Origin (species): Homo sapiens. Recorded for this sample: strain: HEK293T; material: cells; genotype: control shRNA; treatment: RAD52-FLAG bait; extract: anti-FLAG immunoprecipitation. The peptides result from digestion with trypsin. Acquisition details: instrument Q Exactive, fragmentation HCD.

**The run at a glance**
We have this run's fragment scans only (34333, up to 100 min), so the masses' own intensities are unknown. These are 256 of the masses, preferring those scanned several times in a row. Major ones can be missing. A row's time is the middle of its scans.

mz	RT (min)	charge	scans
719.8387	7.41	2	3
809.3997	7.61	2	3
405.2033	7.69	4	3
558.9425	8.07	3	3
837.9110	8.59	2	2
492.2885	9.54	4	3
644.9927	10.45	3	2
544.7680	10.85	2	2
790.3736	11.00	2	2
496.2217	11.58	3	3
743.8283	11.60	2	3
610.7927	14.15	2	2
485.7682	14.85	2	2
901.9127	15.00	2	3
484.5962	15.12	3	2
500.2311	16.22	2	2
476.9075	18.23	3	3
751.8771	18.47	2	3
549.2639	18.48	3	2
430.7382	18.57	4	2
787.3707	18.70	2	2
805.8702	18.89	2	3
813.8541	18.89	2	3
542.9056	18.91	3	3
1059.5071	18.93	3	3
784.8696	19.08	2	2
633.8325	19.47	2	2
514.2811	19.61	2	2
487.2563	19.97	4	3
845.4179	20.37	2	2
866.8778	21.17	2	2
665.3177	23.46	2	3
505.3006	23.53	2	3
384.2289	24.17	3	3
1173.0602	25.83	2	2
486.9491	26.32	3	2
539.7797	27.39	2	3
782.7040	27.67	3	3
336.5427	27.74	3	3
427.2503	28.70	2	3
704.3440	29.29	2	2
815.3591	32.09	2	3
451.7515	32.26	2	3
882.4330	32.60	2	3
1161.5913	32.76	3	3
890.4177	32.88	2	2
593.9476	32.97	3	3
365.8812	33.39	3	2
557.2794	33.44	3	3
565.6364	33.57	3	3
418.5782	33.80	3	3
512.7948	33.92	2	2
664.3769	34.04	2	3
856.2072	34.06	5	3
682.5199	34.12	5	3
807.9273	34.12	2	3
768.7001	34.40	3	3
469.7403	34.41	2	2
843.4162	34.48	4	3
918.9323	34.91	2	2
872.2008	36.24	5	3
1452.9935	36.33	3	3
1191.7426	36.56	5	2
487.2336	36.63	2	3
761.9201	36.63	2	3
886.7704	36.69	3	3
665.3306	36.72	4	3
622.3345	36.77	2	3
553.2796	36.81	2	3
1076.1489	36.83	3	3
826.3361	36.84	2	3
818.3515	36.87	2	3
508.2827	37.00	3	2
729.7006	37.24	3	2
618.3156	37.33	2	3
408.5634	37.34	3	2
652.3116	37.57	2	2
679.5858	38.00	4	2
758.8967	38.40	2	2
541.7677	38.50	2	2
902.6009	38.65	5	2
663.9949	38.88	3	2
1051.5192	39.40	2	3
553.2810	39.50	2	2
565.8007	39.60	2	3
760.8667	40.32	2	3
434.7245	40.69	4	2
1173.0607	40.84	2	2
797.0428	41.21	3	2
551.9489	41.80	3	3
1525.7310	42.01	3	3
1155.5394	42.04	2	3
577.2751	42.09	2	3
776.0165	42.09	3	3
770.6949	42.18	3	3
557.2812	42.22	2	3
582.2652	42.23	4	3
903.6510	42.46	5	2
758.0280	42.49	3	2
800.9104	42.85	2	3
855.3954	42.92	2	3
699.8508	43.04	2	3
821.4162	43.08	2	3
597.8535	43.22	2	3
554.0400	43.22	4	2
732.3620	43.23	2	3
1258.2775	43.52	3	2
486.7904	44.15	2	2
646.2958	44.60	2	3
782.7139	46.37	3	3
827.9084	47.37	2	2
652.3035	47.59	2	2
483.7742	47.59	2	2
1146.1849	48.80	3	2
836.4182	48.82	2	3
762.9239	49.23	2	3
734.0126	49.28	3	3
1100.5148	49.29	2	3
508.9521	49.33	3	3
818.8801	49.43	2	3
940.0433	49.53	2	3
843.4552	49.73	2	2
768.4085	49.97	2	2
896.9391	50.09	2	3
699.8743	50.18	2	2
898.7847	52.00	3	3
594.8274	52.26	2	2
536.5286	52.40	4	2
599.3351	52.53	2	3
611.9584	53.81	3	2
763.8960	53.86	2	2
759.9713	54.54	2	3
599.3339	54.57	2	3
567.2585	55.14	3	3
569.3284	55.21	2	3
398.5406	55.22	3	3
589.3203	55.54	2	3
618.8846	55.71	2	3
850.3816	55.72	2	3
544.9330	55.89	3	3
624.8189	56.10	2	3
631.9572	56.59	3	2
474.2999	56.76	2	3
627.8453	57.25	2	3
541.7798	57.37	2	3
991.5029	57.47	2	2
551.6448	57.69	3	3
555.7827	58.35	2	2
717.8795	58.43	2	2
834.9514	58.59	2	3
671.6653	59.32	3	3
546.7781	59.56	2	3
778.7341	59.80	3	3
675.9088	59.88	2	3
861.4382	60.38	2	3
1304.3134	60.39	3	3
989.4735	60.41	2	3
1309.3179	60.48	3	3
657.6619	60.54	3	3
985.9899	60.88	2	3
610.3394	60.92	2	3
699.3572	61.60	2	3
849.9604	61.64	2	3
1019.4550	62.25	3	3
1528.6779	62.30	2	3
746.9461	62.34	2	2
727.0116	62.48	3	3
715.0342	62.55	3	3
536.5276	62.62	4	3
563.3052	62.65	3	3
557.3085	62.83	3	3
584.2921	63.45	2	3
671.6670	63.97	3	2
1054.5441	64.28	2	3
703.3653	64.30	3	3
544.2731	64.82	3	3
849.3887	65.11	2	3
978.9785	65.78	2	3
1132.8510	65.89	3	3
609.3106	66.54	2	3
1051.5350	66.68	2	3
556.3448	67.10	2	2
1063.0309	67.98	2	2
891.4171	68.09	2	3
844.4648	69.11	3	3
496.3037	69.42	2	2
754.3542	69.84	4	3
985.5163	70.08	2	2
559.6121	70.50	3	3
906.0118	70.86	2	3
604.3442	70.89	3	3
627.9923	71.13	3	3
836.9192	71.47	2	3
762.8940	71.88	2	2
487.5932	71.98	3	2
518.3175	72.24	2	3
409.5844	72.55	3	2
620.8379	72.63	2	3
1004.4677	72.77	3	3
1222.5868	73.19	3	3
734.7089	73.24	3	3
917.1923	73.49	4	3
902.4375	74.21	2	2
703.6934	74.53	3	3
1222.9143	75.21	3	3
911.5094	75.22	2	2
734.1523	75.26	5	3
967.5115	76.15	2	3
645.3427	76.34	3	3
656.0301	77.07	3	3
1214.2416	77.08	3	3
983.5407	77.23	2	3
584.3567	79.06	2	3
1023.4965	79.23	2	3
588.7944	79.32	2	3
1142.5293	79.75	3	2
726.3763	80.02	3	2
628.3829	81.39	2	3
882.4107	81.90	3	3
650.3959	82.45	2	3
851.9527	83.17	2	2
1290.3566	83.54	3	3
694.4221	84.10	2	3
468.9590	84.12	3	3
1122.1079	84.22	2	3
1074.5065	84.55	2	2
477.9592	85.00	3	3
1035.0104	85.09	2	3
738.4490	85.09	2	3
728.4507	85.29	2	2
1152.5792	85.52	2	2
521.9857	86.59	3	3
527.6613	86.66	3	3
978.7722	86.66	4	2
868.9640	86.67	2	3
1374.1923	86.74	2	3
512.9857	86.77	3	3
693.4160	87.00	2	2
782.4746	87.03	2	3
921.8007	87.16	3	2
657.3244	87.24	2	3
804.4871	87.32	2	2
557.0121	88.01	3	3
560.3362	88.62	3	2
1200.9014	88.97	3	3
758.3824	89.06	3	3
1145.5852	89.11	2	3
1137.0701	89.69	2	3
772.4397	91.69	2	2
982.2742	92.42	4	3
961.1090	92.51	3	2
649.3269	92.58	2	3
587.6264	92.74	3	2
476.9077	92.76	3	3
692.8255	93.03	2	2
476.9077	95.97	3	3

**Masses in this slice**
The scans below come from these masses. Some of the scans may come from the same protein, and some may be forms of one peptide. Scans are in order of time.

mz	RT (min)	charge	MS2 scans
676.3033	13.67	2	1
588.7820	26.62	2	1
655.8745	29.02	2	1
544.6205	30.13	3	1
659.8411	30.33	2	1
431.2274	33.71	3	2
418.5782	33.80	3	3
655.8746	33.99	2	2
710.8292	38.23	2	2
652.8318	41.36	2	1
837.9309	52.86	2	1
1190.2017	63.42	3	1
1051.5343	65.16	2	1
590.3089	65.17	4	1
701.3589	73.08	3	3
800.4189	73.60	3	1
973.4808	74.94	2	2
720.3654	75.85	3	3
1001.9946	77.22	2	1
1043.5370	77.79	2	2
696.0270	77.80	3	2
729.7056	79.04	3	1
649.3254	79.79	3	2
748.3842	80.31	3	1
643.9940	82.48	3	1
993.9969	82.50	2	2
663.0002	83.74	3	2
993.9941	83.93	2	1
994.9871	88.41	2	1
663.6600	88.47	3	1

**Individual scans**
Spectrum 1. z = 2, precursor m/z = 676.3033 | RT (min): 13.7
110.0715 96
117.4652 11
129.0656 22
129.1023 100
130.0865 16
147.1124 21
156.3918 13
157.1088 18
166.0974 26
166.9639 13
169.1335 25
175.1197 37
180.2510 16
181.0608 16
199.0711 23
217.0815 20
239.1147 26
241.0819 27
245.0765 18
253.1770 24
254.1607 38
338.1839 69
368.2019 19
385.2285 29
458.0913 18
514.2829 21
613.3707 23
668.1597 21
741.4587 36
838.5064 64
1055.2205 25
First choice: none found

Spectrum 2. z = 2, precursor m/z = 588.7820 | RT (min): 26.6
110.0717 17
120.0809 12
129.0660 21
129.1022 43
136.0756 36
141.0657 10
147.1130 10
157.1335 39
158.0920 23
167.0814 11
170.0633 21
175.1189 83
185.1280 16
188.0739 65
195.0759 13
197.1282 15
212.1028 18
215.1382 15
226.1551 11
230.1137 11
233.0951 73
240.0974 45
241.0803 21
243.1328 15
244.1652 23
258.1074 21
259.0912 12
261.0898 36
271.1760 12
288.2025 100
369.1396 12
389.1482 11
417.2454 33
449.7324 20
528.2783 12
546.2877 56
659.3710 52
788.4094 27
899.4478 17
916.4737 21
First choice: MEQEIEEIR (prob. 99%)
Protein: Serine/threonine-protein kinase 4 (STK4, Q13043)
Fragment assignments:
288.2025 → y_2
175.1189 → y_1
233.0951 → a_2
546.2877 → y_4
659.3710 → y_5
240.0974 → int(EQ-H2O)
261.0898 → b_2
417.2454 → y_3
788.4094 → y_6
158.0920 → y_1-NH3
241.0803 → int(EE-H2O)
916.4737 → y_7
258.1074 → int(EQ)
449.7324 → y_7-H2O^2+
899.4478 → y_7-NH3
215.1382 → int(EI-CO)
243.1328 → int(EI)
528.2783 → y_4-H2O
271.1760 → y_2-NH3
259.0912 → int(EE)
230.1137 → int(EQ-CO)
389.1482 → b_3

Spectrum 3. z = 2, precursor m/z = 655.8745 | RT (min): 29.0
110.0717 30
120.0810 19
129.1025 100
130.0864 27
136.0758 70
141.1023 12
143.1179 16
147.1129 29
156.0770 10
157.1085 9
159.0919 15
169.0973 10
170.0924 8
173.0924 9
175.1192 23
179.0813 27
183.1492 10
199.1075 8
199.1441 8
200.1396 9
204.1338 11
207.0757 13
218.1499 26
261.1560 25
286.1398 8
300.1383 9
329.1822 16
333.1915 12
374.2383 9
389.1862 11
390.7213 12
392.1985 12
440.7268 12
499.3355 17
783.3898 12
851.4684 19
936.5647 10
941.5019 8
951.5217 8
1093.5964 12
First choice: [Carbamidomethyl]-RQPILDAIEAK (prob. 30%); or RQPILD[Carbamidomethyl]AIEAK (prob. 10%)
Too few site-determining ions to place the modification firmly.
Protein: Serine/threonine-protein kinase 4 (STK4, Q13043), if the peptide is right
Fragment assignments under the best match:
129.1025 → y_1-H2O
147.1129 → y_1
130.0864 → y_1-NH3
218.1499 → y_2
851.4684 → b_7
329.1822 → y_3-H2O
1093.5964 → b_9
390.7213 → b_6^2+
200.1396 → y_2-H2O

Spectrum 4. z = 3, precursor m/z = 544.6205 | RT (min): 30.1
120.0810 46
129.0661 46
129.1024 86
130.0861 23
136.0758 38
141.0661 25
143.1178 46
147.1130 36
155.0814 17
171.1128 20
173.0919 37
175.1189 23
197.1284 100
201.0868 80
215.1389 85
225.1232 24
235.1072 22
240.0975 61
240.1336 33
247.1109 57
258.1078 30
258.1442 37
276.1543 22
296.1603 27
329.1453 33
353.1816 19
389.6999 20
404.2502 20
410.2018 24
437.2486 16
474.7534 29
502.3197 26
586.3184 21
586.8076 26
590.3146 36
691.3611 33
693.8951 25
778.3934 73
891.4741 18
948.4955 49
First choice: ELAEQLGLSTGEKEK (prob. 99%)
Protein: Eukaryotic translation initiation factor 3 subunit G (EIF3G, O75821)
Fragment assignments:
129.1024 → y_1-H2O
215.1389 → a_2
778.3934 → y_7
948.4955 → y_9
258.1442 → y_2-H2O
147.1130 → y_1
590.3146 → y_5
691.3611 → y_6
329.1453 → int(AEQ)
474.7534 → y_9^2+
296.1603 → b_3-H2O
586.8076 → y_11-NH3^2+
225.1232 → b_2-H2O
130.0861 → y_1-NH3
276.1543 → y_2
586.3184 → y_11-H2O^2+
404.2502 → y_3
389.6999 → y_7^2+
891.4741 → y_8

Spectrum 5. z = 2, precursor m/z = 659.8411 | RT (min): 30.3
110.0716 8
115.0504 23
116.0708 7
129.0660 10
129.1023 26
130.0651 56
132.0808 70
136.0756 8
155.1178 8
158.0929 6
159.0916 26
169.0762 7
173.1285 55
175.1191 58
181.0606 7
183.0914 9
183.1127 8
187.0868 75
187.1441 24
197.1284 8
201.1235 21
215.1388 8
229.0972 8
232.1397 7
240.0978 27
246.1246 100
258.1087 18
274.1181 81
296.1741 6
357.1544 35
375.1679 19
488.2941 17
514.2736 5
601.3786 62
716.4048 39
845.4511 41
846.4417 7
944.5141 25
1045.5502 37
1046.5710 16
First choice: SWTVEDLQK[Carbamidomethyl]R (prob. 75%)
Protein: Serine/threonine-protein kinase 4 (STK4, Q13043), if the peptide is right
Fragment assignments:
246.1246 → a_2
274.1181 → b_2
601.3786 → y_4
175.1191 → y_1
173.1285 → int(TV-CO)
845.4511 → y_6
716.4048 → y_5
1045.5502 → y_8
357.1544 → b_3-H2O
159.0916 → imm(W)
944.5141 → y_7
201.1235 → int(TV)
375.1679 → b_3
488.2941 → y_3
183.1127 → int(TV-H2O)
158.0929 → y_1-NH3
514.2736 → y_8-H2O^2+

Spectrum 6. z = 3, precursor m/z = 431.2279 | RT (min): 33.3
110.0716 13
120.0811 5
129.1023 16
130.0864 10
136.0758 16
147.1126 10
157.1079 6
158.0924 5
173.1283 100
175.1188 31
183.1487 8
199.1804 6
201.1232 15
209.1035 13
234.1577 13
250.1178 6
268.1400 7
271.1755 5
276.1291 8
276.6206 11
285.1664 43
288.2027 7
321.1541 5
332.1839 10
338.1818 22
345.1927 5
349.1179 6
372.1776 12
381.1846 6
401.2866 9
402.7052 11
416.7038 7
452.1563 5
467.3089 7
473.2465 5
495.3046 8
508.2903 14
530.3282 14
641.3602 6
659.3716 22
First choice: RQPILDAIEAK with a calcium ion in place of two protons (+37.947 Da) (unlocalised) (prob. 90%)
Protein: Serine/threonine-protein kinase 4 (STK4, Q13043)
Fragment assignments:
285.1664 → b_2
129.1023 → y_1-H2O
201.1232 → y_2-NH3
372.1776 → b_6-H2O^2+
130.0864 → y_1-NH3
147.1126 → y_1
495.3046 → b_4
467.3089 → a_4
416.7038 → b_7^2+
268.1400 → b_2-NH3
381.1846 → b_6^2+
473.2465 → b_8^2+

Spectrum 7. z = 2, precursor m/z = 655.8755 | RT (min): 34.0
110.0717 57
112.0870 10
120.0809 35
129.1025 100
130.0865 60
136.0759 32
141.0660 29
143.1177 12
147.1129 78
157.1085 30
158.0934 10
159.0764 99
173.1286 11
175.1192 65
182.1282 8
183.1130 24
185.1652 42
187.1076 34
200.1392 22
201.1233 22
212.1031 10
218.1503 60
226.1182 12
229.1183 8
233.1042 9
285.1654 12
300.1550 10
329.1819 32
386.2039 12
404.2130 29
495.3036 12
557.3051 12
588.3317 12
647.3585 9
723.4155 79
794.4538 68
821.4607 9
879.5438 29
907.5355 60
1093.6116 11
Relative to scan 6, the neutral mass is about 19.07 Da heavier. Recurring here: that scan's b_2, b_4 and y_1.
First choice: RQPILDAIE[Carbamidomethyl]AK (prob. 90%)
Protein: Serine/threonine-protein kinase 4 (STK4, Q13043)
Fragment assignments:
129.1025 → y_1-H2O
723.4155 → b_6
147.1129 → y_1
794.4538 → b_7
907.5355 → b_8
130.0865 → y_1-NH3
218.1503 → y_2
879.5438 → a_8
404.2130 → y_3
201.1233 → y_2-NH3
200.1392 → y_2-H2O
495.3036 → b_4
226.1182 → int(QP)
588.3317 → y_5
386.2039 → y_3-H2O
285.1654 → b_2
1093.6116 → b_9
300.1550 → int(IE[Carbamidomethyl])
112.0870 → imm(R-NH3)
647.3585 → parent-NH3^2+
229.1183 → int(LD)

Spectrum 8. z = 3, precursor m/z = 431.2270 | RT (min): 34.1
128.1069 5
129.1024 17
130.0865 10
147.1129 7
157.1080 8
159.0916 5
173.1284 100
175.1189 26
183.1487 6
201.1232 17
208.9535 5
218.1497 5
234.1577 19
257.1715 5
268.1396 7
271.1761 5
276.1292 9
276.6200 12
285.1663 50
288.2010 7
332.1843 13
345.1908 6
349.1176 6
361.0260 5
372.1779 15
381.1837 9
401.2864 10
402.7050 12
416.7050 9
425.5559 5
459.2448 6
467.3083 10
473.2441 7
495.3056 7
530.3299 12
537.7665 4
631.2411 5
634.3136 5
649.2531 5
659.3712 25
The same precursor as scan 6. The peaks in common include that scan's b_2, b_4, b_6^2+, b_7^2+, b_8^2+ and y_1.
First choice: RQPILDAIEAK with a calcium ion in place of two protons (+37.947 Da); the site is not settled (prob. 90%)
Protein: Serine/threonine-protein kinase 4 (STK4, Q13043)
Fragment assignments:
285.1663 → b_2
129.1024 → y_1-H2O
201.1232 → y_2-NH3
372.1779 → b_6-H2O^2+
130.0865 → y_1-NH3
467.3083 → a_4
381.1837 → b_6^2+
416.7050 → b_7^2+
147.1129 → y_1
495.3056 → b_4
268.1396 → b_2-NH3
473.2441 → b_8^2+
425.5559 → parent-NH3^3+
218.1497 → y_2
257.1715 → a_2
537.7665 → b_9^2+

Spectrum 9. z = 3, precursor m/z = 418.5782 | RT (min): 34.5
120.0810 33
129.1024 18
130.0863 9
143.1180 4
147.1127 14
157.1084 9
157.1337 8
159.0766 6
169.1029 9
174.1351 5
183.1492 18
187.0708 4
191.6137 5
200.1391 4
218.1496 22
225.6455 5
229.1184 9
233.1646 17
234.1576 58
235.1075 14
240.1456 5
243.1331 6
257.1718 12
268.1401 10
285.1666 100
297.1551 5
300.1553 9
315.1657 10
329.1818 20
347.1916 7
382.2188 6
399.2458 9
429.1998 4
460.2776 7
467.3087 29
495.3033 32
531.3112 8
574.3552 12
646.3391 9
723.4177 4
Relative to scan 7, the neutral mass is about 57.02 Da lighter. Shared peaks include scan 7's b_2, b_4, b_6, y_1 and y_2. Moved by the same mass: scan 7's y_3 to 347.1916, y_5 to 531.3112.
First choice: RQPILDAIEAK (prob. 99%)
Protein: Serine/threonine-protein kinase 4 (STK4, Q13043)
Fragment assignments:
285.1666 → b_2
495.3033 → b_4
467.3087 → a_4
218.1496 → y_2
329.1818 → y_3-H2O
129.1024 → y_1-H2O
147.1127 → y_1
257.1718 → a_2
268.1401 → b_2-NH3
646.3391 → y_6
300.1553 → int(LDA)
130.0863 → y_1-NH3
229.1184 → int(LD)
531.3112 → y_5
460.2776 → y_4
347.1916 → y_3
159.0766 → int(DA-CO)
382.2188 → b_3
243.1331 → int(IE)
191.6137 → b_3^2+
429.1998 → int(DAIE)
200.1391 → y_2-H2O
187.0708 → int(DA)
723.4177 → b_6

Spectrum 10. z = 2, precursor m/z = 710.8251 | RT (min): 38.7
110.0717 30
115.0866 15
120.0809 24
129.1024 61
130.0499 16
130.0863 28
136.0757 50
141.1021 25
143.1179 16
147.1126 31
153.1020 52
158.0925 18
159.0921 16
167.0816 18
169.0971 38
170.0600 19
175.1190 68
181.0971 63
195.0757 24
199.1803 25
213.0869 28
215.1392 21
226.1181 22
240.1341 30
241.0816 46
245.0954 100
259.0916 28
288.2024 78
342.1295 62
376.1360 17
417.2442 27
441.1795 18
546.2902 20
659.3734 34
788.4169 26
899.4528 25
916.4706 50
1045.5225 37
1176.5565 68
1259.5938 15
Relative to scan 2, the neutral mass is about 244.09 Da heavier. Shared peaks include that scan's y_1, y_2, y_3, y_4, y_5, y_6 and y_7.
First choice: PM[Oxidation]MEQEIEEIR (prob. 99%)
Protein: Serine/threonine-protein kinase 4 (STK4, Q13043)
Fragment assignments:
245.0954 → b_2
288.2024 → y_2
1176.5565 → y_9
175.1190 → y_1
181.0971 → b_2-CH4SO
916.4706 → y_7
241.0816 → int(EE-H2O)
1045.5225 → y_8
659.3734 → y_5
259.0916 → int(EE)
417.2442 → y_3
788.4169 → y_6
899.4528 → y_7-NH3
546.2902 → y_4
441.1795 → b_4-CH4SO
158.0925 → y_1-NH3
376.1360 → b_3
1259.5938 → y_10-CH4SO

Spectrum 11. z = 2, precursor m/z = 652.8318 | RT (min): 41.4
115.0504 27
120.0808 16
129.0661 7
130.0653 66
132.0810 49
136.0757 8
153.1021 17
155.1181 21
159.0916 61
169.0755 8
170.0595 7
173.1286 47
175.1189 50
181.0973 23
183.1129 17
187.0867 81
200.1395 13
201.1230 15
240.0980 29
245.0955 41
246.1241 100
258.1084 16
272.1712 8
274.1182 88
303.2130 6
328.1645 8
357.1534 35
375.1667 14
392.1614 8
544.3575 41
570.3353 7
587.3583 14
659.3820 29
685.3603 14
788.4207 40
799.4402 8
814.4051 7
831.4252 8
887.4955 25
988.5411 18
First choice: none found

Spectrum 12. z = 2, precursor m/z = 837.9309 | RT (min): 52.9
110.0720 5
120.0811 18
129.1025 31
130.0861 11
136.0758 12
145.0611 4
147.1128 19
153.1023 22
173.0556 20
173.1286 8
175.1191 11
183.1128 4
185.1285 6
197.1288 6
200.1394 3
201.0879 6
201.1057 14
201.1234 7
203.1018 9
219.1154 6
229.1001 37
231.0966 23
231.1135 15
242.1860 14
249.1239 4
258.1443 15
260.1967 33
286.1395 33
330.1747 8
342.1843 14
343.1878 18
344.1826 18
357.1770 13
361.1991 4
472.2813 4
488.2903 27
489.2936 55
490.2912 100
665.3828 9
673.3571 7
First choice: unidentified

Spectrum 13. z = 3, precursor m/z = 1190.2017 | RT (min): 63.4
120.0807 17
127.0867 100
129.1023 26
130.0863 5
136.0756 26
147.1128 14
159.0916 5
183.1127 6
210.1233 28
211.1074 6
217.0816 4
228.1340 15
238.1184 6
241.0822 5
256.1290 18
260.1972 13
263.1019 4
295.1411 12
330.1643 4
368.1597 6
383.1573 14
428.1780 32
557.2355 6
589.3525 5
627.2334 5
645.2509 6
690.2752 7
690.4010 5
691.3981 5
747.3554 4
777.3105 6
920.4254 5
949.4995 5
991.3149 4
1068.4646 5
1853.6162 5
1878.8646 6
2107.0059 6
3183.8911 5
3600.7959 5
First choice: [Carbamidomethyl]-PTGDFDSKPSWADQVEEEGEDDKC[Carbamidomethyl]VTSELLK (prob. 35%)
Protein: Eukaryotic translation initiation factor 3 subunit G (EIF3G, O75821), if the peptide is right
Fragment assignments:
127.0867 → a_1
428.1780 → b_4
129.1023 → y_1-H2O
256.1290 → b_2
120.0807 → imm(F)
228.1340 → a_2
147.1128 → y_1
260.1972 → y_2
295.1411 → b_3-H2O
690.2752 → b_6
557.2355 → b_5-H2O
238.1184 → b_2-H2O
777.3105 → b_7
949.4995 → y_8
690.4010 → y_6
130.0863 → y_1-NH3
589.3525 → y_5
159.0916 → imm(W)
217.0816 → int(SE)
263.1019 → int(DF)
330.1643 → int(SEL)
747.3554 → y_13^2+

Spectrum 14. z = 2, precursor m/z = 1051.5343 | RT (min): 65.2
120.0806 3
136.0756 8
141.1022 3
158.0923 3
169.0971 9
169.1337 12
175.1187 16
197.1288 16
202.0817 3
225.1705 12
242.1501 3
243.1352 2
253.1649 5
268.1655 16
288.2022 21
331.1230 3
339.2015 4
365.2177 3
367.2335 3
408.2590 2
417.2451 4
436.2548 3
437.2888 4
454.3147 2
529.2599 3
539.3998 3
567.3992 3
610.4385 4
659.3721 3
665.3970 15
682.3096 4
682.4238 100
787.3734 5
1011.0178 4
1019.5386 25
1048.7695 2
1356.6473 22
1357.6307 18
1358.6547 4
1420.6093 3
Compared with scan 10, the neutral mass is about 681.42 Da heavier. The peaks in common include that scan's y_1, y_2, y_3 and y_5.
First choice: RLLALDPMM[Oxidation]EQEIEEIR (prob. 50%); or RLLALDPM[Oxidation]MEQEIEEIR (prob. 40%)
Too few site-determining ions to place the modification firmly.
Protein: Serine/threonine-protein kinase 4 (STK4, Q13043)
Fragment assignments under the best match:
682.4238 → b_6
1019.5386 → parent-CH4SO^2+
1356.6473 → y_11-CH4SO
288.2022 → y_2
175.1187 → y_1
665.3970 → b_6-NH3
253.1649 → b_2-NH3
417.2451 → y_3
437.2888 → b_4-NH3
567.3992 → b_5
659.3721 → y_5
529.2599 → y_4-NH3
539.3998 → a_5
158.0923 → y_1-NH3
243.1352 → int(EI)
454.3147 → b_4

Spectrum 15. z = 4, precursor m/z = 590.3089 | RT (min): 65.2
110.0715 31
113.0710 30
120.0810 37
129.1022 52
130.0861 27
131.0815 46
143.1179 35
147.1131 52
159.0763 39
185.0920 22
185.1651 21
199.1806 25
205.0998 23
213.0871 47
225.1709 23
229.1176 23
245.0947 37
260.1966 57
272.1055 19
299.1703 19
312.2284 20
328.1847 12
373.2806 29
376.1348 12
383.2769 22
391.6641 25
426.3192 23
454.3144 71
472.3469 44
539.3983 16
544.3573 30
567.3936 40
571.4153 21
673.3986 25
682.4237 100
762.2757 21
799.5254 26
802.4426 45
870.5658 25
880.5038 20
First choice: RLLALDPMM[Oxidation]EQEIEEIRQK (prob. 55%); or RLLALDPM[Oxidation]MEQEIEEIRQK (prob. 35%)
Too few site-determining ions to place the modification firmly.
Protein: Serine/threonine-protein kinase 4 (STK4, Q13043)
Fragment assignments under the best match:
682.4237 → b_6
454.3144 → b_4
129.1022 → y_1-H2O
147.1131 → y_1
802.4426 → y_6
567.3936 → b_5
544.3573 → y_4
130.0861 → y_1-NH3
673.3986 → y_5
426.3192 → a_4
383.2769 → b_3
762.2757 → int(PMM[Oxidation]EQE)
376.1348 → int(PMM[Oxidation])

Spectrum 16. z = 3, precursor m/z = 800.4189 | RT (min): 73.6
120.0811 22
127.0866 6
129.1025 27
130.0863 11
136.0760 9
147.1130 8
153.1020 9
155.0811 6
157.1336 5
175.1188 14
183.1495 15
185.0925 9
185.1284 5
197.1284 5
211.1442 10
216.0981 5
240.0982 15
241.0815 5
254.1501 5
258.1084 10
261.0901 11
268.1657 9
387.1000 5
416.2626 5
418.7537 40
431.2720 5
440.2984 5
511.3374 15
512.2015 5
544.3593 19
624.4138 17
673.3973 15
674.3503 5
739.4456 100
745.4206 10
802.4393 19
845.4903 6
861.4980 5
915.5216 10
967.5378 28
First choice: [Carbamidomethyl]-RLLALDPMMEQEIEEIRQK (prob. 70%)
Protein: Serine/threonine-protein kinase 4 (STK4, Q13043), if the peptide is right
Fragment assignments:
739.4456 → b_6
418.7537 → b_7^2+
967.5378 → b_8
129.1025 → y_1-H2O
802.4393 → y_6
544.3593 → y_4
624.4138 → b_5
240.0982 → int(EQ-H2O)
511.3374 → b_4
673.3973 → y_5
261.0901 → int(ME)
130.0863 → y_1-NH3
915.5216 → y_7
258.1084 → int(EQ)
147.1130 → y_1
431.2720 → y_3
157.1336 → int(LA-CO)
185.1284 → int(LA)
440.2984 → b_3

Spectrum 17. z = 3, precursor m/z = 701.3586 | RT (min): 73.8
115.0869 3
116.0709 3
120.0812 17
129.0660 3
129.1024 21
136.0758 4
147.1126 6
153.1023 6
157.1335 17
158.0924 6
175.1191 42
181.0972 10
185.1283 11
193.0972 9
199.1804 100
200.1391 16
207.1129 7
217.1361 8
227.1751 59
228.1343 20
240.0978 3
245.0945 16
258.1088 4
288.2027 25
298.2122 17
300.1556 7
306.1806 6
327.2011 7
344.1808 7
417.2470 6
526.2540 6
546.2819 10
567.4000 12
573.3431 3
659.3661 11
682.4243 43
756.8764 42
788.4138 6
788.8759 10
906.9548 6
Relative to scan 10, the neutral mass is about 681.42 Da heavier. Recurring here: scan 10's y_1, y_2, y_3, y_4, y_5 and y_6.
First choice: RLLALDPMM[Oxidation]EQEIEEIR (prob. 65%); or RLLALDPM[Oxidation]MEQEIEEIR (prob. 35%)
Too few site-determining ions to place the modification firmly.
Protein: Serine/threonine-protein kinase 4 (STK4, Q13043)
Fragment assignments under the best match:
682.4243 → b_6
175.1191 → y_1
288.2027 → y_2
298.2122 → int(LLA)
567.4000 → b_5
659.3661 → y_5
546.2819 → y_4
300.1556 → int(ALD)
417.2470 → y_3
788.4138 → y_6
158.0924 → y_1-NH3

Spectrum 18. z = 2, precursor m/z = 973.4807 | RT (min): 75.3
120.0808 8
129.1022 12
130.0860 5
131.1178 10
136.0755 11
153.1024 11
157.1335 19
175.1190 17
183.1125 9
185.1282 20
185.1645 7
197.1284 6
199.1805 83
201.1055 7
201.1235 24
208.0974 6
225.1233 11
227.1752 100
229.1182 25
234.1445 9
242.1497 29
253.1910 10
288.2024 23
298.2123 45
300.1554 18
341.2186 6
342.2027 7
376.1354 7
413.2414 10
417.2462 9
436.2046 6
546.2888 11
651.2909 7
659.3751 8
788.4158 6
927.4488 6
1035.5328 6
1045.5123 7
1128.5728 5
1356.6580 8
Relative to scan 10, this peptide measures about 525.31 Da heavier. Recurring here: that scan's y_1, y_2, y_3, y_4, y_5, y_6 and y_8.
First choice: LLALDPMM[Oxidation]EQEIEEIR (prob. 55%); or LLALDPM[Oxidation]MEQEIEEIR (prob. 45%)
Too few site-determining ions to place the modification firmly.
Protein: Serine/threonine-protein kinase 4 (STK4, Q13043)
Fragment assignments under the best match:
227.1752 → b_2
199.1805 → a_2
298.2123 → b_3
229.1182 → int(LD)
201.1235 → int(LD-CO)
288.2024 → y_2
185.1282 → int(LA)
157.1335 → int(LA-CO)
300.1554 → int(ALD)
175.1190 → y_1
546.2888 → y_4
413.2414 → int(LALD)
417.2462 → y_3
659.3751 → y_5
1045.5123 → y_8
376.1354 → int(PMM[Oxidation])
788.4158 → y_6

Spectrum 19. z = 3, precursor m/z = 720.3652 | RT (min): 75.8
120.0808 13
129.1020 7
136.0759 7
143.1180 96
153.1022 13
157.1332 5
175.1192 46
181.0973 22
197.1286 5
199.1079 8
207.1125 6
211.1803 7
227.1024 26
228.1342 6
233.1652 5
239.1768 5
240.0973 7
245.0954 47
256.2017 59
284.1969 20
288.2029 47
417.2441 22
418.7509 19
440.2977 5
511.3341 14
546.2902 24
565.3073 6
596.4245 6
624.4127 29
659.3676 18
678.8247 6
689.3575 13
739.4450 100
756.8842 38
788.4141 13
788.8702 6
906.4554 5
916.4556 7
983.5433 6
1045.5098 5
First choice: [Carbamidomethyl]-RLLALDPM[Oxidation]MEQEIEEIR (prob. 45%); or [Carbamidomethyl]-RLLALDPMM[Oxidation]EQEIEEIR (prob. 25%)
Too few site-determining ions to place the modification firmly.
Protein: Serine/threonine-protein kinase 4 (STK4, Q13043), if the peptide is right
Fragment assignments under the best match:
739.4450 → b_6
245.0954 → int(PM[Oxidation])
288.2029 → y_2
175.1192 → y_1
624.4127 → b_5
546.2902 → y_4
417.2441 → y_3
418.7509 → b_7^2+
659.3676 → y_5
511.3341 → b_4
788.4141 → y_6
916.4556 → y_7
983.5433 → b_8
596.4245 → a_5
1045.5098 → y_8
440.2977 → b_3

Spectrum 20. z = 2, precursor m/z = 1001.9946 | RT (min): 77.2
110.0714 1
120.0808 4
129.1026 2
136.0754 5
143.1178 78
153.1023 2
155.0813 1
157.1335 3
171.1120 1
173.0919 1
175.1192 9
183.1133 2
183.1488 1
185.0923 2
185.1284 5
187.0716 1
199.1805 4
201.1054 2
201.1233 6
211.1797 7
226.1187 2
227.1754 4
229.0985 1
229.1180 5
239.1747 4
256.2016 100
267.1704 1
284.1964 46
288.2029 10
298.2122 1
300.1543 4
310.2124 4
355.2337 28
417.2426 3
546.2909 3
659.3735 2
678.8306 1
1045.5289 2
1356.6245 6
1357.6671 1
First choice: [Carbamidomethyl]-LLALDPMM[Oxidation]EQEIEEIR (prob. 50%); or [Carbamidomethyl]-LLALDPM[Oxidation]MEQEIEEIR (prob. 40%)
Too few site-determining ions to place the modification firmly.
Protein: Serine/threonine-protein kinase 4 (STK4, Q13043)
Fragment assignments under the best match:
256.2016 → a_2
143.1178 → a_1
284.1964 → b_2
355.2337 → b_3
288.2029 → y_2
175.1192 → y_1
201.1233 → int(LD-CO)
229.1180 → int(LD)
185.1284 → int(LA)
300.1543 → int(ALD)
157.1335 → int(LA-CO)
417.2426 → y_3
546.2909 → y_4
659.3735 → y_5
201.1054 → int(PM-CO)
1045.5289 → y_8
229.0985 → int(PM)
171.1120 → b_1
298.2122 → int(LAL)

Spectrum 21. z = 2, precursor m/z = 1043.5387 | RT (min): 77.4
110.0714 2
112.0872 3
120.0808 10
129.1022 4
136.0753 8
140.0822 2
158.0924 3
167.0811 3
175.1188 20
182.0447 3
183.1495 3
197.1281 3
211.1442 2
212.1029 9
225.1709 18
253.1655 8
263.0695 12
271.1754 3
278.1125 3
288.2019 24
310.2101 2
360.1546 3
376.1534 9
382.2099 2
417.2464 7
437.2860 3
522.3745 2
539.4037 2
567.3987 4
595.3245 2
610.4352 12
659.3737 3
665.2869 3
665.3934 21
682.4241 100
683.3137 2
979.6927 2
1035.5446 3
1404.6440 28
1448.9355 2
Relative to scan 2, this peptide measures about 909.51 Da heavier. Recurring here: scan 2's y_1, y_2, y_3 and y_5.
First choice: RLLALDPMMEQEIEEIR (prob. 90%)
Protein: Serine/threonine-protein kinase 4 (STK4, Q13043)
Fragment assignments:
682.4241 → b_6
1404.6440 → y_11
288.2019 → y_2
665.3934 → b_6-NH3
175.1188 → y_1
253.1655 → b_2-NH3
417.2464 → y_3
567.3987 → b_5
659.3737 → y_5
112.0872 → imm(R-NH3)
158.0924 → y_1-NH3
437.2860 → b_4-NH3
271.1754 → y_2-NH3
539.4037 → a_5

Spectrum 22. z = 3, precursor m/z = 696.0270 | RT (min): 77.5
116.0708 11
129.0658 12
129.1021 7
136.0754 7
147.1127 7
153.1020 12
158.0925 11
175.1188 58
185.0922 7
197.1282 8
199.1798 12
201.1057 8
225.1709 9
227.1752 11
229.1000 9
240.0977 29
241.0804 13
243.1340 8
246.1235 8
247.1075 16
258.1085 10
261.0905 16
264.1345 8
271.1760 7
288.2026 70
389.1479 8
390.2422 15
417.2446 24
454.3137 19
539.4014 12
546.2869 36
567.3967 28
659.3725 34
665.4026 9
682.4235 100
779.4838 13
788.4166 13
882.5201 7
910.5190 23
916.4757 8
The same neutral mass as scan 21, at another charge and at about the same time. Shared peaks include that scan's b_5, b_6, y_1, y_2, y_3 and y_5.
First choice: RLLALDPMMEQEIEEIR (prob. 99%)
Protein: Serine/threonine-protein kinase 4 (STK4, Q13043)
Fragment assignments:
682.4235 → b_6
288.2026 → y_2
175.1188 → y_1
546.2869 → y_4
659.3725 → y_5
240.0977 → int(EQ-H2O)
567.3967 → b_5
417.2446 → y_3
910.5190 → b_8
454.3137 → b_4
261.0905 → int(ME)
390.2422 → b_7^2+
779.4838 → b_7
788.4166 → y_6
539.4014 → a_5
199.1798 → int(LL-CO)
227.1752 → int(LL)
158.0925 → y_1-NH3
258.1085 → int(EQ)
665.4026 → b_6-NH3
229.1000 → int(PM)
916.4757 → y_7
201.1057 → int(PM-CO)
389.1479 → int(MEQ)
243.1340 → int(EI)
271.1760 → y_2-NH3
882.5201 → a_8

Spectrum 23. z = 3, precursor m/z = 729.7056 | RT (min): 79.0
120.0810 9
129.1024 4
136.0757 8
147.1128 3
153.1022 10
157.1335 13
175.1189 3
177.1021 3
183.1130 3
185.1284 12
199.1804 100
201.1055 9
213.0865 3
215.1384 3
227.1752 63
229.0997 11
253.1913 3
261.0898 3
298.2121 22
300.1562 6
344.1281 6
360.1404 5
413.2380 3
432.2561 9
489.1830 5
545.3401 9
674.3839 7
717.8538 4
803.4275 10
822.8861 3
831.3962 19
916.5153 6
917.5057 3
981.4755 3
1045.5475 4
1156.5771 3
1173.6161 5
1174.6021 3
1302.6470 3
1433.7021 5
First choice: LLALDPMMEQEIEEIRQ[Deamidated]K (prob. 90%); or LLALDPMMEQEIEEIR[Deamidated]QK (prob. 5%)
Too few site-determining ions to place the modification firmly.
Protein: Serine/threonine-protein kinase 4 (STK4, Q13043)
Fragment assignments under the best match:
199.1804 → a_2
227.1752 → b_2
298.2121 → b_3
831.3962 → y_13^2+
157.1335 → int(LA-CO)
185.1284 → int(LA)
229.0997 → int(PM)
803.4275 → y_6
201.1055 → int(PM-CO)
545.3401 → y_4
432.2561 → y_3
674.3839 → y_5
916.5153 → y_7
300.1562 → int(ALD)
344.1281 → int(DPM)
360.1404 → int(PMM)
1173.6161 → y_9
489.1830 → int(PMME)
1433.7021 → y_11
129.1024 → y_1-H2O
1045.5475 → y_8
261.0898 → int(ME)
1302.6470 → y_10
147.1128 → y_1
413.2380 → int(LALD)
822.8861 → y_13-NH3^2+
213.0865 → int(DP)
1156.5771 → y_9-NH3

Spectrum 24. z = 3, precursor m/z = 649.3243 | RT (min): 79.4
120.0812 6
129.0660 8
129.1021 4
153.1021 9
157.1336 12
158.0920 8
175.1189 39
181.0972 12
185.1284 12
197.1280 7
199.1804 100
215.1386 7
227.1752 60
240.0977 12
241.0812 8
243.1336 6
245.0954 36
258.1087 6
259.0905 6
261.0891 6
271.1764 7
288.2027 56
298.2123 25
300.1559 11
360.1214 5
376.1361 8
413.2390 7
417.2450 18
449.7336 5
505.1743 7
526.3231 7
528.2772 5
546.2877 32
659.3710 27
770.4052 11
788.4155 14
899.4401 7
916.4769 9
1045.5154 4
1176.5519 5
Against scan 10, the neutral mass is about 525.32 Da heavier. The peaks in common include scan 10's y_2, y_3, y_4, y_5, y_6, y_7, y_8 and y_9. Shifted by that mass: that scan's b_2 to 770.4052 (b_7 here).
First choice: LLALDPM[Oxidation]MEQEIEEIR (prob. 80%); or LLALDPMM[Oxidation]EQEIEEIR (prob. 20%)
Too few site-determining ions to place the modification firmly.
Protein: Serine/threonine-protein kinase 4 (STK4, Q13043)
Fragment assignments under the best match:
199.1804 → a_2
227.1752 → b_2
288.2027 → y_2
175.1189 → y_1
245.0954 → int(PM[Oxidation])
546.2877 → y_4
659.3710 → y_5
298.2123 → b_3
417.2450 → y_3
788.4155 → y_6
240.0977 → int(EQ-H2O)
157.1336 → int(LA-CO)
185.1284 → int(LA)
300.1559 → int(ALD)
770.4052 → b_7
916.4769 → y_7
241.0812 → int(EE-H2O)
158.0920 → y_1-NH3
376.1361 → int(PM[Oxidation]M)
271.1764 → y_2-NH3
215.1386 → int(EI-CO)
413.2390 → int(LALD)
526.3231 → b_5
505.1743 → int(PM[Oxidation]ME)
899.4401 → y_7-NH3
261.0891 → int(ME)
258.1087 → int(EQ)
259.0905 → int(EE)
243.1336 → int(EI)
449.7336 → y_7-H2O^2+
528.2772 → y_4-H2O
360.1214 → int(DPM[Oxidation])
1176.5519 → y_9
1045.5154 → y_8

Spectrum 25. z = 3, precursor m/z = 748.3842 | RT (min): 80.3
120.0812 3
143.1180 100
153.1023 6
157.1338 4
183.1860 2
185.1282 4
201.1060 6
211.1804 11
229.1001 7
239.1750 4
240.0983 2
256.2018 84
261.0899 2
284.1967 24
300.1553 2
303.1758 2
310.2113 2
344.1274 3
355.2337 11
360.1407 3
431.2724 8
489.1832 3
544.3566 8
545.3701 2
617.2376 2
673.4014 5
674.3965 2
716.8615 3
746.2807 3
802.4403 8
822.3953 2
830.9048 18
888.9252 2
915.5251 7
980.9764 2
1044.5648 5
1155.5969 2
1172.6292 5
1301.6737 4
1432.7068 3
First choice: [Carbamidomethyl]-LLALDPMMEQEIEEIRQK (prob. 70%)
Protein: Serine/threonine-protein kinase 4 (STK4, Q13043), if the peptide is right
Fragment assignments:
143.1180 → a_1
256.2018 → a_2
284.1967 → b_2
830.9048 → y_13^2+
355.2337 → b_3
802.4403 → y_6
431.2724 → y_3
544.3566 → y_4
229.1001 → int(PM)
915.5251 → y_7
201.1060 → int(PM-CO)
1044.5648 → y_8
1172.6292 → y_9
673.4014 → y_5
1301.6737 → y_10
185.1282 → int(LA)
157.1338 → int(LA-CO)
489.1832 → int(PMME)
1432.7068 → y_11
344.1274 → int(DPM)
716.8615 → y_11^2+
360.1407 → int(PMM)
746.2807 → int(PMMEQE)
300.1553 → int(ALD)
261.0899 → int(ME)
1155.5969 → y_9-NH3
822.3953 → y_13-NH3^2+
617.2376 → int(PMMEQ)

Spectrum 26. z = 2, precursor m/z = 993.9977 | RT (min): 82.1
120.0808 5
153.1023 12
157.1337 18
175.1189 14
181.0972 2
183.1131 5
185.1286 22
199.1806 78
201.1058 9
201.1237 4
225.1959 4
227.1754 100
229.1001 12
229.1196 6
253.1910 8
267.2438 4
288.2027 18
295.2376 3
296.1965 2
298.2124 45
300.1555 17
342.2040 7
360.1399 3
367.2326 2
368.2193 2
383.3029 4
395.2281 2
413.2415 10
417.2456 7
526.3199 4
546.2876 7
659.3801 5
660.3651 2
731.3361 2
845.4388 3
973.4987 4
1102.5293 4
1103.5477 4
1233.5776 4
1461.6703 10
Against scan 22, this peptide measures about 99.08 Da lighter. The peaks in common include scan 22's y_1, y_2, y_3 and y_4.
First choice: LLALDPMMEQE[Carbamidomethyl]IEEIR (prob. 75%)
Protein: Serine/threonine-protein kinase 4 (STK4, Q13043), if the peptide is right
Fragment assignments:
227.1754 → b_2
199.1806 → a_2
298.2124 → b_3
185.1286 → int(LA)
288.2027 → y_2
157.1337 → int(LA-CO)
300.1555 → int(E[Carbamidomethyl]I)
175.1189 → y_1
229.1001 → int(PM)
1461.6703 → y_11
413.2415 → int(LALD)
201.1058 → int(PM-CO)
546.2876 → y_4
417.2456 → y_3
229.1196 → int(LD)
201.1237 → int(LD-CO)
1102.5293 → y_8
973.4987 → y_7
1233.5776 → y_9
526.3199 → b_5
845.4388 → y_6
360.1399 → int(PMM)
731.3361 → y_11^2+

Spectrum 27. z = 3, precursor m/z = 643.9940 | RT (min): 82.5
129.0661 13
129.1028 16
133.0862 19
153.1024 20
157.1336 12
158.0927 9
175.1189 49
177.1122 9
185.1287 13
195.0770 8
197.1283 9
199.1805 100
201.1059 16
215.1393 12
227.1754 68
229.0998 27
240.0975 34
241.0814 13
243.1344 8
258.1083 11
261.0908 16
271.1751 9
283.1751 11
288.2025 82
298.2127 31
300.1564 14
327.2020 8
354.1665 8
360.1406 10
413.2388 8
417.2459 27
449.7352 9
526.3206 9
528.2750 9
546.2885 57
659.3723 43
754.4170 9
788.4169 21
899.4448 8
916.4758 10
Compared with scan 22, this peptide measures about 156.10 Da lighter. The peaks in common include that scan's y_1, y_2, y_3, y_4, y_5, y_6 and y_7. Shifted by that mass: that scan's b_4 to 298.2127 (b_3 here), b_6 to 526.3206 (b_5 here), b_8 to 754.4170 (b_7 here).
First choice: LLALDPMMEQEIEEIR (prob. 99%)
Protein: Serine/threonine-protein kinase 4 (STK4, Q13043)
Fragment assignments:
199.1805 → a_2
288.2025 → y_2
227.1754 → b_2
546.2885 → y_4
175.1189 → y_1
659.3723 → y_5
240.0975 → int(EQ-H2O)
298.2127 → b_3
229.0998 → int(PM)
417.2459 → y_3
788.4169 → y_6
201.1059 → int(PM-CO)
261.0908 → int(ME)
300.1564 → int(ALD)
185.1287 → int(LA)
157.1336 → int(LA-CO)
215.1393 → int(EI-CO)
258.1083 → int(EQ)
360.1406 → int(PMM)
916.4758 → y_7
754.4170 → b_7
449.7352 → y_7-H2O^2+
271.1751 → y_2-NH3
158.0927 → y_1-NH3
526.3206 → b_5
528.2750 → y_4-H2O
413.2388 → int(LALD)
899.4448 → y_7-NH3
243.1344 → int(EI)

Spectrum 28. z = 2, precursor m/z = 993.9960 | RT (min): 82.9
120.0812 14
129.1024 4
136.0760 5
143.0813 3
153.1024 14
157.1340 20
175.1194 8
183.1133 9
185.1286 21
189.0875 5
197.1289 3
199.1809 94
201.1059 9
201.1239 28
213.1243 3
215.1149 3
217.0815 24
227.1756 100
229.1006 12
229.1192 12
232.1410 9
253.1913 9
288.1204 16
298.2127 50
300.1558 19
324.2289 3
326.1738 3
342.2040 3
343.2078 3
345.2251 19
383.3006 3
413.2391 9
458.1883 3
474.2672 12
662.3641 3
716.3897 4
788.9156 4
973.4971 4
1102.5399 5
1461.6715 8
First choice: LLALDPMMEQEIEE[Carbamidomethyl]IR (prob. 25%)
Protein: Serine/threonine-protein kinase 4 (STK4, Q13043), if the peptide is right
Fragment assignments:
227.1756 → b_2
199.1809 → a_2
298.2127 → b_3
201.1239 → int(LD-CO)
185.1286 → int(LA)
157.1340 → int(LA-CO)
300.1558 → int(E[Carbamidomethyl]I)
474.2672 → y_3
229.1192 → int(LD)
229.1006 → int(PM)
413.2391 → int(LALD)
201.1059 → int(PM-CO)
1461.6715 → y_11
175.1194 → y_1
1102.5399 → y_8
716.3897 → y_5
973.4971 → y_7
326.1738 → int(LDP)

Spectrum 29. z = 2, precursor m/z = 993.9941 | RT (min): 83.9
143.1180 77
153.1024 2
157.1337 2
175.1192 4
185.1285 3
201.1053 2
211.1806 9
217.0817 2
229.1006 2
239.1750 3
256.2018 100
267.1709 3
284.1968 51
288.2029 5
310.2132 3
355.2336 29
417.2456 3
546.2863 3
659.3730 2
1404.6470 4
Compared with scan 27, the neutral mass is about 57.01 Da heavier. The peaks in common include that scan's y_1, y_2, y_3, y_4 and y_5. Shifted by that mass: that scan's b_2 to 284.1968, b_3 to 355.2336.
First choice: [Carbamidomethyl]-LLALDPMMEQEIEEIR (prob. 70%)
Protein: Serine/threonine-protein kinase 4 (STK4, Q13043), if the peptide is right
Fragment assignments:
256.2018 → a_2
143.1180 → a_1
284.1968 → b_2
355.2336 → b_3
288.2029 → y_2
175.1192 → y_1
1404.6470 → y_11
546.2863 → y_4
417.2456 → y_3
185.1285 → int(LA)
157.1337 → int(LA-CO)
201.1053 → int(PM-CO)
229.1006 → int(PM)
659.3730 → y_5

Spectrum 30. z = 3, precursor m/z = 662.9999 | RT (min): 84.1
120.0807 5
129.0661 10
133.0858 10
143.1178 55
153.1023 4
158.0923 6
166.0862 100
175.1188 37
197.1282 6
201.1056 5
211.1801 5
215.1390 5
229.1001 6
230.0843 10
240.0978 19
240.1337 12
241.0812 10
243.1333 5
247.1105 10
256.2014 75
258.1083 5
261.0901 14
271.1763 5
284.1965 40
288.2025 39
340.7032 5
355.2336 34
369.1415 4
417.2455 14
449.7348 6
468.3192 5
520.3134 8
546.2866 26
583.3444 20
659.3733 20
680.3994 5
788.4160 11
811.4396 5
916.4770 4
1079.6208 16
Against scan 27, this peptide measures about 57.02 Da heavier. The peaks in common include scan 27's y_1, y_2, y_3, y_4, y_5, y_6 and y_7. Shifted by that mass: scan 27's b_2 to 284.1965, b_3 to 355.2336, b_5 to 583.3444, b_7 to 811.4396.
First choice: [Carbamidomethyl]-LLALDPMMEQEIEEIR (prob. 75%)
Protein: Serine/threonine-protein kinase 4 (STK4, Q13043), if the peptide is right
Fragment assignments:
256.2014 → a_2
143.1178 → a_1
284.1965 → b_2
288.2025 → y_2
175.1188 → y_1
355.2336 → b_3
546.2866 → y_4
659.3733 → y_5
583.3444 → b_5
240.0978 → int(EQ-H2O)
417.2455 → y_3
261.0901 → int(ME)
788.4160 → y_6
449.7348 → y_7-H2O^2+
229.1001 → int(PM)
158.0923 → y_1-NH3
258.1083 → int(EQ)
271.1763 → y_2-NH3
468.3192 → b_4
243.1333 → int(EI)
680.3994 → b_6
201.1056 → int(PM-CO)
811.4396 → b_7
215.1390 → int(EI-CO)
916.4770 → y_7

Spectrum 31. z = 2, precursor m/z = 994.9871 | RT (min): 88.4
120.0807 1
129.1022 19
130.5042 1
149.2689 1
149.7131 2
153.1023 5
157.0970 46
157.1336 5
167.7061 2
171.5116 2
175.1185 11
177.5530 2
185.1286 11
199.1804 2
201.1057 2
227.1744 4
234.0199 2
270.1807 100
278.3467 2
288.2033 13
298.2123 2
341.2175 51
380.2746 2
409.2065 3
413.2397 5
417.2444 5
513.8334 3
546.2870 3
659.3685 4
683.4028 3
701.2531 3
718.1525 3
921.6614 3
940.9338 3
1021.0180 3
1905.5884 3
Against scan 27, this peptide measures about 59.00 Da heavier. The peaks in common include scan 27's y_1, y_2, y_3, y_4 and y_5.
First choice: [Carbamyl]-LLALDPM[Oxidation]MEQEIEEIR (prob. 50%); or [Carbamyl]-LLALDPMM[Oxidation]EQEIEEIR (prob. 40%)
Too few site-determining ions to place the modification firmly.
Protein: Serine/threonine-protein kinase 4 (STK4, Q13043)
Fragment assignments under the best match:
270.1807 → b_2
341.2175 → b_3
157.0970 → b_1
129.1022 → a_1
288.2033 → y_2
175.1185 → y_1
185.1286 → int(LA)
413.2397 → int(LALD)
157.1336 → int(LA-CO)
417.2444 → y_3
659.3685 → y_5
546.2870 → y_4
298.2123 → int(LAL)

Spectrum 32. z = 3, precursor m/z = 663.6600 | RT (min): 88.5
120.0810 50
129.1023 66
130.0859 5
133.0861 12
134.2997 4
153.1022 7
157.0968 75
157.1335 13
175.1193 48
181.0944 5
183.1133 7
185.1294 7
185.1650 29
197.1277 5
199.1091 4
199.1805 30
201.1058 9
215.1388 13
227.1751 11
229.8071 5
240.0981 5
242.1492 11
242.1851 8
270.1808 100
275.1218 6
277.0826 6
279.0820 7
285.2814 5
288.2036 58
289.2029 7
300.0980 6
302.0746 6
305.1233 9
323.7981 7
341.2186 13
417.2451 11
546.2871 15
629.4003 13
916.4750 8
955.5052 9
Against scan 27, the neutral mass is about 59.00 Da heavier. Shared peaks include that scan's y_1, y_2, y_3, y_4 and y_7.
First choice: [Carbamyl]-LLALDPMM[Oxidation]EQEIEEIR (prob. 50%); or [Carbamyl]-LLALDPM[Oxidation]MEQEIEEIR (prob. 40%)
Too few site-determining ions to place the modification firmly.
Protein: Serine/threonine-protein kinase 4 (STK4, Q13043)
Fragment assignments under the best match:
270.1808 → b_2
157.0968 → b_1
129.1023 → a_1
288.2036 → y_2
175.1193 → y_1
546.2871 → y_4
157.1335 → int(LA-CO)
341.2186 → b_3
417.2451 → y_3
916.4750 → y_7
242.1851 → a_2
185.1294 → int(LA)
279.0820 → int(MM[Oxidation])
277.0826 → int(M[Oxidation]E)

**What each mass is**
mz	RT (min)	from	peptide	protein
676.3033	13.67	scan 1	unknown	-
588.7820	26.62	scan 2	MEQEIEEIR	STK4
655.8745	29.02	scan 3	[Carbamidomethyl]-RQPILDAIEAK (only a guess)	STK4, if the peptide is right
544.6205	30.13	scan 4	ELAEQLGLSTGEKEK	EIF3G
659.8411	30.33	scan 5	SWTVEDLQK[Carbamidomethyl]R (uncertain)	STK4, if the peptide is right
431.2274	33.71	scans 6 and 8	RQPILDAIEAK and a calcium ion in place of two protons (+37.947 Da), position not fixed by the fragments	STK4
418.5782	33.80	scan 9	RQPILDAIEAK	STK4
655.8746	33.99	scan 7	RQPILDAIE[Carbamidomethyl]AK	STK4
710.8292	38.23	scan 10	PM[Oxidation]MEQEIEEIR	STK4
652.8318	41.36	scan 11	unknown	-
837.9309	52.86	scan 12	unknown	-
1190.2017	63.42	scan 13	[Carbamidomethyl]-PTGDFDSKPSWADQVEEEGEDDKC[Carbamidomethyl]VTSELLK (only a guess)	EIF3G, if the peptide is right
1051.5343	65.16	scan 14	RLLALDPMM[Oxidation]EQEIEEIR (site uncertain)	STK4
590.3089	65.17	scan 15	RLLALDPMM[Oxidation]EQEIEEIRQK (site uncertain)	STK4
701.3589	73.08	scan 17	RLLALDPMM[Oxidation]EQEIEEIR (site uncertain)	STK4
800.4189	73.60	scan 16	[Carbamidomethyl]-RLLALDPMMEQEIEEIRQK (uncertain)	STK4, if the peptide is right
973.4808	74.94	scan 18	LLALDPMM[Oxidation]EQEIEEIR (site uncertain)	STK4
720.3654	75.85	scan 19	[Carbamidomethyl]-RLLALDPM[Oxidation]MEQEIEEIR (only a guess)	STK4, if the peptide is right
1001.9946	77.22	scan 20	[Carbamidomethyl]-LLALDPMM[Oxidation]EQEIEEIR (site uncertain)	STK4
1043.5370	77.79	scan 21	RLLALDPMMEQEIEEIR	STK4
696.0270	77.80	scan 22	RLLALDPMMEQEIEEIR	STK4
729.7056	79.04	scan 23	LLALDPMMEQEIEEIRQ[Deamidated]K (site uncertain)	STK4
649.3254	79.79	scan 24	LLALDPM[Oxidation]MEQEIEEIR (site uncertain)	STK4
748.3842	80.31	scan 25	[Carbamidomethyl]-LLALDPMMEQEIEEIRQK (uncertain)	STK4, if the peptide is right
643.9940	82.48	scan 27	LLALDPMMEQEIEEIR	STK4
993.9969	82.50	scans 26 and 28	LLALDPMMEQE[Carbamidomethyl]IEEIR (uncertain)	STK4, if the peptide is right
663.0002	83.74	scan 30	[Carbamidomethyl]-LLALDPMMEQEIEEIR (uncertain)	STK4, if the peptide is right
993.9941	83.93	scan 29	[Carbamidomethyl]-LLALDPMMEQEIEEIR (uncertain)	STK4, if the peptide is right
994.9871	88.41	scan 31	[Carbamyl]-LLALDPM[Oxidation]MEQEIEEIR (site uncertain)	STK4
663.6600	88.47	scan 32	[Carbamyl]-LLALDPMM[Oxidation]EQEIEEIR (site uncertain)	STK4

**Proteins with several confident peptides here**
- Scans 2, 6, 7, 8, 9, 10, 14, 15, 17, 18, 20, 21, 22, 23, 24, 27, 31 and 32: 7 peptides of Serine/threonine-protein kinase 4 (STK4, Q13043). These scans cover residues 447-465 and 470-480 of its 487 residues. Scans 3, 5, 16, 19, 25, 26, 28, 29 and 30 may belong here too.